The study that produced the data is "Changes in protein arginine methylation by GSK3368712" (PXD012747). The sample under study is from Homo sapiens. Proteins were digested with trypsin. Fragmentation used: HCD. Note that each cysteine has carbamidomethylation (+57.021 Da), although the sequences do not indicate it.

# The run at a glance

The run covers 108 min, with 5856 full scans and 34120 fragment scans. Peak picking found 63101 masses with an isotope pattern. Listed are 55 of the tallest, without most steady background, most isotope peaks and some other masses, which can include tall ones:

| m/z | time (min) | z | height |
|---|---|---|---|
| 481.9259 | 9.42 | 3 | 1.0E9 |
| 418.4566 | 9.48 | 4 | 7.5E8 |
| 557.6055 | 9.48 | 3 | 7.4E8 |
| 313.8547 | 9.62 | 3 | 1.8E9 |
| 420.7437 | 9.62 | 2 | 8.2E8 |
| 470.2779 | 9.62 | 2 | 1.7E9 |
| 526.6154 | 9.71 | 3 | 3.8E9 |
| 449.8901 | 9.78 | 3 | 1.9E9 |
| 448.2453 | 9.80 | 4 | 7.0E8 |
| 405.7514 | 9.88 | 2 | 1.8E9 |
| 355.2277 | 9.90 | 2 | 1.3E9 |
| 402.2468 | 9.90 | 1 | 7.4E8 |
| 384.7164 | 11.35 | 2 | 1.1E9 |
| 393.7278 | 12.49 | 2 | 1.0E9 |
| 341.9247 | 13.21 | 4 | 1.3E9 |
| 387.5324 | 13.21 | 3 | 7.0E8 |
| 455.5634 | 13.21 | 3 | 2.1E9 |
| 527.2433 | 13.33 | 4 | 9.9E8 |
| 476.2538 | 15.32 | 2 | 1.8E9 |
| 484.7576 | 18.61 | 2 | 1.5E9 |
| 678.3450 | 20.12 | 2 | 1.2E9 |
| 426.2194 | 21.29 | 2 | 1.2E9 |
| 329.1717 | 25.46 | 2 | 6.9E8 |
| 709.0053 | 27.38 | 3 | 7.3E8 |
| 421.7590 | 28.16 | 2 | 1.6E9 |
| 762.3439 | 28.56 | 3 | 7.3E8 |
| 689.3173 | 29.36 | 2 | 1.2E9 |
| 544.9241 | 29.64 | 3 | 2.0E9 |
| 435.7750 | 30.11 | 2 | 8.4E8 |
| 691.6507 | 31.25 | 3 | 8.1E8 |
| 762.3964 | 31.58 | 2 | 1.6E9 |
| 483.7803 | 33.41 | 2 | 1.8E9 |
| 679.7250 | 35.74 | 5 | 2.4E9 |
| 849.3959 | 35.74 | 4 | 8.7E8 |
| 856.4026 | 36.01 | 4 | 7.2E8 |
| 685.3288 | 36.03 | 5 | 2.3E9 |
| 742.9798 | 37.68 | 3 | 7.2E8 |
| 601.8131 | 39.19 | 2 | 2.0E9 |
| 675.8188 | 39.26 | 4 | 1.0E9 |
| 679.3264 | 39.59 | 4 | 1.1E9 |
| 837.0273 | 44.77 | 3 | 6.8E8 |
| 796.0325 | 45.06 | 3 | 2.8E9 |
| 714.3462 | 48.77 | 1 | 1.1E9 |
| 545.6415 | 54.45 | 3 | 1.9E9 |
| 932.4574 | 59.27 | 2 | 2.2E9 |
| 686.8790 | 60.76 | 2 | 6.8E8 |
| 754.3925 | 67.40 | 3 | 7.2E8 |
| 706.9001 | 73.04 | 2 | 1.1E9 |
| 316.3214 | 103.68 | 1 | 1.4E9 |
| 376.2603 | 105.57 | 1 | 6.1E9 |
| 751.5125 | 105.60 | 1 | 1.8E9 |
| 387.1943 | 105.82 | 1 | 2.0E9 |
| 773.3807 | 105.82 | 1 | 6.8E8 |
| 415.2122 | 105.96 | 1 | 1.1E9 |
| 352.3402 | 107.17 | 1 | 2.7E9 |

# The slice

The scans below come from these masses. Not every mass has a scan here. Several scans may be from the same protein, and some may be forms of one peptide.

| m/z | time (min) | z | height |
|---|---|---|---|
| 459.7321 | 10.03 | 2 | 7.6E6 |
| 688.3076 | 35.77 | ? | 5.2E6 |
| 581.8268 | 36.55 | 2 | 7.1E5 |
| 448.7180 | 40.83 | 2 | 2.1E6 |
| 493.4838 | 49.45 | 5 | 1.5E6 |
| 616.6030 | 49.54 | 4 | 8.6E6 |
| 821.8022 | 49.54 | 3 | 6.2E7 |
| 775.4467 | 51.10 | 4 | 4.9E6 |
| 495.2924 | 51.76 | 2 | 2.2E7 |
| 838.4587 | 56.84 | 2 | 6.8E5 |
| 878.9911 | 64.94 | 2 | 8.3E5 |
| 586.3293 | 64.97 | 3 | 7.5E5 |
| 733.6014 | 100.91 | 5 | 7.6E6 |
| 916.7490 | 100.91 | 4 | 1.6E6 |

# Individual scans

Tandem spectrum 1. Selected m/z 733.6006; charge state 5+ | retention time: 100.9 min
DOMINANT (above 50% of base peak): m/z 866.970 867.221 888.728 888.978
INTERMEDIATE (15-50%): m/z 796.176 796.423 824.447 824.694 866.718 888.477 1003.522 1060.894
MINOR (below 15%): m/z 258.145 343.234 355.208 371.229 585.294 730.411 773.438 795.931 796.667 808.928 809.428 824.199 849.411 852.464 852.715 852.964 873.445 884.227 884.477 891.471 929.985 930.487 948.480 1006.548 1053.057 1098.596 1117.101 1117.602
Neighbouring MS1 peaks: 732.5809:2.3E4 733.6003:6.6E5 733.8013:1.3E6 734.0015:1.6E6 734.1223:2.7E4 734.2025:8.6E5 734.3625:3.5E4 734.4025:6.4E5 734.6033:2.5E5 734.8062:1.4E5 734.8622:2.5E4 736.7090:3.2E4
Putative peptide: ISGLIYEETRGVLKVFLENVIRDAVTYTEHAK
Conf.: 0.90
Peak identities: {"b3+": 258.145, "a4+": 343.234, "y3+": 355.208, "b4+": 371.229, "y5+": 585.294, "y14++": 808.928, "y14++ isotope": 809.428, "y7+": 849.411, "y15++": 873.445, "y16++": 929.985, "y16++ isotope": 930.487, "y8+": 948.480, "y17++": 1003.522, "y26+++": 1006.548, "y18++": 1053.057, "y28+++": 1098.596, "y19++": 1117.101, "y19++ isotope": 1117.602}

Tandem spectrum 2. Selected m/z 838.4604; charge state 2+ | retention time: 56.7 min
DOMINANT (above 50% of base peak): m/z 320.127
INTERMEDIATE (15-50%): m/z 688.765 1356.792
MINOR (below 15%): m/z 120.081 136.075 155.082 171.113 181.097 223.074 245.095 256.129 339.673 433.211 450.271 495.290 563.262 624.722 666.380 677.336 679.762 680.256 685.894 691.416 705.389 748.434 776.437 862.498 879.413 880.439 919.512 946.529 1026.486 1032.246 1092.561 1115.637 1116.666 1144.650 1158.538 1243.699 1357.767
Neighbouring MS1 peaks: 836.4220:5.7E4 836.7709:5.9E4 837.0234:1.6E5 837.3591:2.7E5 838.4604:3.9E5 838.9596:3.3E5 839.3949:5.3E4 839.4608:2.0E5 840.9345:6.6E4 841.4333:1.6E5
Putative peptide: VAAPVGPVGPTPTVLPM(ox)G
Conf.: 0.99
Peak identities: {"internal-GP": 155.082, "b2+": 171.113, "y2+": 223.074, "internal-PM(ox)": 245.095, "y3-CH4SO+": 256.129, "y3+": 320.127, "y4+": 433.211, "internal-PVGPV": 450.271, "b6+": 495.290, "y7-CH4SO+": 666.380, "b8+": 691.416, "b9+": 748.434, "b11+": 946.529, "b13+": 1144.650, "b14+": 1243.699, "b15+": 1356.792}

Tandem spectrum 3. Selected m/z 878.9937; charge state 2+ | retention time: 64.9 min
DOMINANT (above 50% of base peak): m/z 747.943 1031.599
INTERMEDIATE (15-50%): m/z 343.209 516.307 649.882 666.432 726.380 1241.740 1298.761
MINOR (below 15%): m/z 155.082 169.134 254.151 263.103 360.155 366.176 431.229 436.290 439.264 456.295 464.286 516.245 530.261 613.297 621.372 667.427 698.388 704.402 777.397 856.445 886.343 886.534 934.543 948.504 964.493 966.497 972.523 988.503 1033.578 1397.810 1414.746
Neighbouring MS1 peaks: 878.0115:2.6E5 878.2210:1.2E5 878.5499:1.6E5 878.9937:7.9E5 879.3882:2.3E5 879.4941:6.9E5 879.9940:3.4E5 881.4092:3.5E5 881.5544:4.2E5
Putative peptide: FDPVGPLPGPNPILPGR(me)
Conf.: 0.99
Peak identities: {"internal-GP": 155.082, "internal-PVG": 254.151, "b2+": 263.103, "y3+": 343.209, "b3+": 360.155, "internal-PGPN": 366.176, "y8++": 439.264, "y4+": 456.295, "internal-PVGPL": 464.286, "b5+": 516.245, "y10++": 516.307, "b6+": 613.297, "y12++": 621.372, "y13++": 649.882, "y6+": 666.432, "a7+": 698.388, "b7+": 726.380, "y15++": 747.943, "y9+": 934.543, "y10+": 1031.599, "y12+": 1241.740, "y13+": 1298.761, "y14+": 1397.810}

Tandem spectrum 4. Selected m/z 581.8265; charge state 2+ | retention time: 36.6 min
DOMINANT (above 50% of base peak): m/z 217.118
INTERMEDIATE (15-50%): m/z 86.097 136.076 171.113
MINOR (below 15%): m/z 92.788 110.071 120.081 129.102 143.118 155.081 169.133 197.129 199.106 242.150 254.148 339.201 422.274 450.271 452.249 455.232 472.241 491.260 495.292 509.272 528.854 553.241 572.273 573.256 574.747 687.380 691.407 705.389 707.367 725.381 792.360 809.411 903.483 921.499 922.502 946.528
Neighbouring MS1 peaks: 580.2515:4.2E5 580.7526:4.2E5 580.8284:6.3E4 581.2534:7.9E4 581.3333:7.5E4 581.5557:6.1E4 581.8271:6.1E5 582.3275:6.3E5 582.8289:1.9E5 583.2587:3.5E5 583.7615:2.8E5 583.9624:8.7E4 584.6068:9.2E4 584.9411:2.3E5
Relative to scan 2, this peptide measures about 513.27 Da lighter. Recurring here: scan 2's b2+, b6+, b8+ and b11+.
Putative peptide: VAAPVGPVGPTPT
Conf.: 0.99
Peak identities: {"a2+": 143.118, "internal-GP": 155.081, "internal-PV-CO": 169.133, "b2+": 171.113, "internal-PV": 197.129, "y2-H2O+": 199.106, "y2+": 217.118, "b3+": 242.150, "internal-PVG": 254.148, "b4+": 339.201, "internal-PVGPV": 450.271, "internal-PVGPT": 452.249, "y5+": 472.241, "b6+": 495.292, "b8+": 691.407, "y8-H2O+": 707.367, "y8+": 725.381, "y10-H2O+": 903.483, "y10+": 921.499, "y10+ isotope": 922.502, "b11+": 946.528}

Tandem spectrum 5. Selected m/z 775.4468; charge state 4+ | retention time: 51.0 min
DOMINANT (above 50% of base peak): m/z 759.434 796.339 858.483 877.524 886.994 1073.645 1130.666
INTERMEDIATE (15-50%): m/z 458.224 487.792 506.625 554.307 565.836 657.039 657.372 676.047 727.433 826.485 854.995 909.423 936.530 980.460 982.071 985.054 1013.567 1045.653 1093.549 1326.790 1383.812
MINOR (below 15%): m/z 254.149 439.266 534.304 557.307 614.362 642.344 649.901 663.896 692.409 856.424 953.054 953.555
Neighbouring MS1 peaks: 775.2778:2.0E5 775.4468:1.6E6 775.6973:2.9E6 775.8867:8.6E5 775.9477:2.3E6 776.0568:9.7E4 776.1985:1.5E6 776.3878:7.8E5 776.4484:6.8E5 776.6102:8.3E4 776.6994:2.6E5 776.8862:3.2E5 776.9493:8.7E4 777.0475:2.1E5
Putative peptide: TPLGPR(me)VAAPVGPVGPTPTVLPM(ox)GAPVPR(me)PR
Conf.: 0.30
Other contenders: other [0.70]
Peak identities: {"internal-PVG": 254.149, "b9++": 439.266, "b10++": 487.792, "y14+++": 506.625, "y10++": 554.307, "b12++": 565.836, "b13++": 614.362, "y19+++": 657.039, "y19+++ isotope": 657.372, "b14++": 663.896, "y20+++": 676.047, "b15++": 692.409, "y14-CH4SO++": 727.433, "y14++": 759.434, "y16-CH4SO++": 826.485, "y17-CH4SO++": 854.995, "y16++": 858.483, "b9+": 877.524, "y17++": 886.994, "y18++": 936.530, "y19-CH4SO++": 953.054, "y19-CH4SO++ isotope": 953.555, "y19++": 985.054, "y20++": 1013.567, "a11+": 1045.653, "b11+": 1073.645, "b12+": 1130.666, "b14+": 1326.790, "b15+": 1383.812}

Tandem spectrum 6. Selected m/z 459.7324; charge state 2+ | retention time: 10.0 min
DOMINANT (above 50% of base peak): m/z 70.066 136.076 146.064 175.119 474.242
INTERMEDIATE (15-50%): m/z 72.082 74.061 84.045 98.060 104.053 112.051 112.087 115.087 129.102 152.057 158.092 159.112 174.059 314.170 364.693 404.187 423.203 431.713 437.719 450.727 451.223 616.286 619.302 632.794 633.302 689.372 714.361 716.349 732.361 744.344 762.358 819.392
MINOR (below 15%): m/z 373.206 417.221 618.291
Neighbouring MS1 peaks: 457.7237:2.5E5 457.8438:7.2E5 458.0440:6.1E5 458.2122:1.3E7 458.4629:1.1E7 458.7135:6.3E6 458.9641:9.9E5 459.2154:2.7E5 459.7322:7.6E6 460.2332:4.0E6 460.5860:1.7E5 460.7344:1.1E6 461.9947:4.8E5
Putative peptide: (ac)-MTR(me)GNQR
Conf.: 0.99
Peak identities: {"imm(T)": 74.061, "imm(Q-NH3)": 84.045, "imm(M)": 104.053, "imm(R-NH3)": 112.087, "a1+": 146.064, "y1-NH3+": 158.092, "b1+": 174.059, "y1+": 175.119, "y5-NH3++": 314.170, "y6-NH3++": 364.693, "y6++": 373.206, "y3+": 417.221, "precursor-H2O++": 450.727, "precursor-NH3++": 451.223, "y4+": 474.242, "b5+": 616.286, "a6+": 716.349, "b6+": 744.344}

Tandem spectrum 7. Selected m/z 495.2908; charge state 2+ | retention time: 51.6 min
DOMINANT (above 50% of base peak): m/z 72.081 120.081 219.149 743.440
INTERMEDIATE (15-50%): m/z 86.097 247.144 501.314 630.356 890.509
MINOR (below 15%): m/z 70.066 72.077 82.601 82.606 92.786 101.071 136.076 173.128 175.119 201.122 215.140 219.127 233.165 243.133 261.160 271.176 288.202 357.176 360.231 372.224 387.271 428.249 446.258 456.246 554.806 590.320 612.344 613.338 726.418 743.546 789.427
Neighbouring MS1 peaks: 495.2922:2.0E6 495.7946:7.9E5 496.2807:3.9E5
Putative peptide: VFLENVIR
Conf.: 0.99
Peak identities: {"imm(V)": 72.081, "imm(L/I)": 86.097, "imm(F)": 120.081, "y1+": 175.119, "internal-LE-CO": 215.140, "a2+": 219.149, "internal-FL-CO": 233.165, "internal-LE": 243.133, "b2+": 247.144, "internal-FL": 261.160, "y2-NH3+": 271.176, "y2+": 288.202, "internal-LEN": 357.176, "b3+": 360.231, "y6++": 372.224, "y3+": 387.271, "internal-LENV": 456.246, "y4+": 501.314, "y5-H2O+": 612.344, "y5+": 630.356, "y6-NH3+": 726.418, "y6+": 743.440, "y7+": 890.509}

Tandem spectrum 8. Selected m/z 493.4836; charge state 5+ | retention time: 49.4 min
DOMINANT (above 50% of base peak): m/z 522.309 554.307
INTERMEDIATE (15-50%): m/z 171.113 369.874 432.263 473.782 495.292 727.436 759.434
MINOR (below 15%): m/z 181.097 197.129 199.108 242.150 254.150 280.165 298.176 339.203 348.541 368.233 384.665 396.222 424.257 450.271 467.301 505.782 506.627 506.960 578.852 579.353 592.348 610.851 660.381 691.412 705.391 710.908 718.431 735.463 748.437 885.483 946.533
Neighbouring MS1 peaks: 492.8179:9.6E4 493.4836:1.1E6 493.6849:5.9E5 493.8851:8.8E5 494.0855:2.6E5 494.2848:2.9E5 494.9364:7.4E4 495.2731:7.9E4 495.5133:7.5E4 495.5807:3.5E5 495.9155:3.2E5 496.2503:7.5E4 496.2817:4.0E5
Compared with scan 2, this peptide measures about 787.48 Da heavier. Shared peaks include scan 2's b2+, b6+, b8+, b9+ and b11+.
Putative peptide: VAAPVGPVGPTPTVLPM(ox)GAPVPR(me)PR
Conf.: 0.90
Other contenders: VAAPVGPVGPTPTVLPM(ox)GAPVPRPR(me) [0.10]
Same sequence; the site is what is uncertain.
Peak identities for the first candidate: {"b2+": 171.113, "internal-PT-H2O": 181.097, "internal-PV": 197.129, "internal-PT": 199.108, "b3+": 242.150, "internal-PVG": 254.150, "internal-PTV-H2O": 280.165, "internal-PTV": 298.176, "b4+": 339.203, "y6++": 368.233, "y10+++": 369.874, "y8++": 432.263, "internal-PVGPV": 450.271, "a6+": 467.301, "y9-CH4SO++": 473.782, "b6+": 495.292, "y9++": 505.782, "y14+++": 506.627, "y14+++ isotope": 506.960, "y10-CH4SO++": 522.309, "y10++": 554.307, "y11-CH4SO++": 578.852, "y11-CH4SO++ isotope": 579.353, "b7+": 592.348, "y11++": 610.851, "y12++": 660.381, "b8+": 691.412, "y13++": 710.908, "y6-NH3+": 718.431, "y14-CH4SO++": 727.436, "y6+": 735.463, "b9+": 748.437, "y14++": 759.434, "b11+": 946.533}

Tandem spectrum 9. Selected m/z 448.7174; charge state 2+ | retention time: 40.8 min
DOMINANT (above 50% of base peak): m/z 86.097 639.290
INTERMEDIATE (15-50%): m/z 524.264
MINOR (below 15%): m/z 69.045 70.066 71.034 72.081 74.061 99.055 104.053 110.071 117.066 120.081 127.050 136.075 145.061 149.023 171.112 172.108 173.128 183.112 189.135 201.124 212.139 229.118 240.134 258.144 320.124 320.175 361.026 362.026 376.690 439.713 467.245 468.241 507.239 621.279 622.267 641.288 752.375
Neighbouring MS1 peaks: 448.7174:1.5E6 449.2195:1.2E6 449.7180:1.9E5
Putative peptide: GSLDGFMR(me)
Conf.: 0.99
Peak identities: {"imm(L/I)": 86.097, "imm(M)": 104.053, "a2+": 117.066, "imm(F)": 120.081, "b2-H2O+": 127.050, "b2+": 145.061, "y1-NH3+": 172.108, "internal-SL-CO": 173.128, "internal-SL-H2O": 183.112, "y1+": 189.135, "internal-SL": 201.124, "internal-LD": 229.118, "b3-H2O+": 240.134, "b3+": 258.144, "internal-DGF": 320.124, "y2+": 320.175, "y6++": 376.690, "precursor-H2O++": 439.713, "y3+": 467.245, "y4-NH3+": 507.239, "y4+": 524.264, "y5-H2O+": 621.279, "y5-NH3+": 622.267, "y5+": 639.290, "y6+": 752.375}

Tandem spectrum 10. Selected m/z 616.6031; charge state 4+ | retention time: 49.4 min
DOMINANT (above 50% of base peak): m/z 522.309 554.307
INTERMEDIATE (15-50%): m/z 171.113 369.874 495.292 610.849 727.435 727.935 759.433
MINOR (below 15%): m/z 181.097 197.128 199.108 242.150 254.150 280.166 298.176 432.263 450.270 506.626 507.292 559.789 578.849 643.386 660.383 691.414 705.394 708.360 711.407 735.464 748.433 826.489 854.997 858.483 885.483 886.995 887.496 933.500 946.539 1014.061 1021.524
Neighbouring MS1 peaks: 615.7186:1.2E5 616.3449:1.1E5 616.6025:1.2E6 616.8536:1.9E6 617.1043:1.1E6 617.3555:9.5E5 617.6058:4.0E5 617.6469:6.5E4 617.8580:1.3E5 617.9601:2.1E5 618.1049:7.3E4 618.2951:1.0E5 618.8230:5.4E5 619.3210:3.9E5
Same neutral mass as scan 8, at another charge and at about the same time. Recurring here: that scan's y6+, y8++, y10++, y10+++, y11++, y12++, y14++ and y14+++.
Putative peptide: VAAPVGPVGPTPTVLPM(ox)GAPVPR(me)PR
Conf.: 0.80
Other contenders: VAAPVGPVGPTPTVLPM(ox)GAPVPRPR(me) [0.10]
Same sequence; the site is what is uncertain.
Peak identities for the first candidate: {"b2+": 171.113, "internal-PT-H2O": 181.097, "internal-PV": 197.128, "internal-PT": 199.108, "b3+": 242.150, "internal-PVG": 254.150, "internal-PTV-H2O": 280.166, "internal-PTV": 298.176, "y10+++": 369.874, "y8++": 432.263, "internal-PVGPV": 450.270, "b6+": 495.292, "y14+++": 506.626, "internal-PVGPVG": 507.292, "y4-NH3+": 522.309, "y10++": 554.307, "y11-CH4SO++": 578.849, "y11++": 610.849, "y12++": 660.383, "b8+": 691.414, "y14-CH4SO++": 727.435, "y14-CH4SO++ isotope": 727.935, "y6+": 735.464, "b9+": 748.433, "y14++": 759.433, "y16-CH4SO++": 826.489, "y17-CH4SO++": 854.997, "y16++": 858.483, "y17++": 886.995, "y17++ isotope": 887.496, "b11+": 946.539}

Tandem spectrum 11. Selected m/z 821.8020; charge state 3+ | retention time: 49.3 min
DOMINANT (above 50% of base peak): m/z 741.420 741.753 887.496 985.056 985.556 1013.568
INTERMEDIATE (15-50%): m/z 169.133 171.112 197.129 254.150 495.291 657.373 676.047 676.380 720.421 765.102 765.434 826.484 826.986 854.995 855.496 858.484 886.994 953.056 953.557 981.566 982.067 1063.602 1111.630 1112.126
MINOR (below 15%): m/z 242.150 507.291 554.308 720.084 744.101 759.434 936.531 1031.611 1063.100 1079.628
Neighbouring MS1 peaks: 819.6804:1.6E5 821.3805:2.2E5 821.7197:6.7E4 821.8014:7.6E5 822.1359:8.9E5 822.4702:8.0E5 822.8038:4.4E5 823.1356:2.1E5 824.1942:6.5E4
Same neutral mass as scan 8, in a different charge state and at about the same time. Shared peaks include that scan's b2+, b3+, b6+, y10++ and y14++.
Putative peptide: VAAPVGPVGPTPTVLPM(ox)GAPVPR(me)PR
Conf.: 0.80
Other contenders: VAAPVGPVGPTPTVLPM(ox)GAPVPRPR(me) [0.10]
Same sequence; the site is what is uncertain.
Peak identities for the first candidate: {"b2+": 171.112, "b3+": 242.150, "internal-PVG": 254.150, "b6+": 495.291, "internal-PVGPVG": 507.291, "y10++": 554.308, "y22+++": 741.420, "y22+++ isotope": 741.753, "y14++": 759.434, "y23+++": 765.102, "y23+++ isotope": 765.434, "y16-CH4SO++": 826.484, "y16-CH4SO++ isotope": 826.986, "y17-CH4SO++": 854.995, "y17-CH4SO++ isotope": 855.496, "y16++": 858.484, "y17++": 886.994, "y17++ isotope": 887.496, "y18++": 936.531, "y19-CH4SO++": 953.056, "y19-CH4SO++ isotope": 953.557, "y20-CH4SO++": 981.566, "y20-CH4SO++ isotope": 982.067, "y19++": 985.056, "y19++ isotope": 985.556, "y20++": 1013.568, "y21++": 1063.100, "y21++ isotope": 1063.602, "y22-CH4SO++": 1079.628, "y22++": 1111.630, "y22++ isotope": 1112.126}

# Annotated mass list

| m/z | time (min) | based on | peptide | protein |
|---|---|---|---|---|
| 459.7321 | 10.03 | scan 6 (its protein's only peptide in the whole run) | (ac)-MTR(me)GNQR | SERF2 (rests on one peptide) |
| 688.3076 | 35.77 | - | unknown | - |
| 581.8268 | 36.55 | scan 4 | VAAPVGPVGPTPT | SF3B2 |
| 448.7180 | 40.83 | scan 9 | GSLDGFMR(me) | AKAP8 |
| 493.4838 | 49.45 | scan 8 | VAAPVGPVGPTPTVLPM(ox)GAPVPR(me)PR (site uncertain) | SF3B2 |
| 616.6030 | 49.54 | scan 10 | VAAPVGPVGPTPTVLPM(ox)GAPVPR(me)PR (site uncertain) | SF3B2 |
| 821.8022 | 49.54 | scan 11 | VAAPVGPVGPTPTVLPM(ox)GAPVPR(me)PR (site uncertain) | SF3B2 |
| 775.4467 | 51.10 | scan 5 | TPLGPR(me)VAAPVGPVGPTPTVLPM(ox)GAPVPR(me)PR (only a guess) | SF3B2, if the peptide is right |
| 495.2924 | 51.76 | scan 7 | VFLENVIR | H4C1 |
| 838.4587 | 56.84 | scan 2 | VAAPVGPVGPTPTVLPM(ox)G | SF3B2 |
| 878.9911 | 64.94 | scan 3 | FDPVGPLPGPNPILPGR(me) | FBXO7 |
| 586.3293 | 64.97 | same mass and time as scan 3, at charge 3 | FDPVGPLPGPNPILPGR(me) | FBXO7 |
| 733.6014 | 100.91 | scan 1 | ISGLIYEETRGVLKVFLENVIRDAVTYTEHAK | H4C1 |
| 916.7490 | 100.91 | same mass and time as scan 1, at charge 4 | ISGLIYEETRGVLKVFLENVIRDAVTYTEHAK | H4C1 |

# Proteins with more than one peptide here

- Scans 1 and 7: 2 peptides of Histone H4 (H4C1, P62805). These scans cover residues 47-78 of its 103 residues.
- Scans 2, 4, 8, 10 and 11: 3 peptides of Splicing factor 3B subunit 2 (SF3B2, Q13435). These scans cover residues 223-247 of its 895 residues. Scan 5 may belong here too.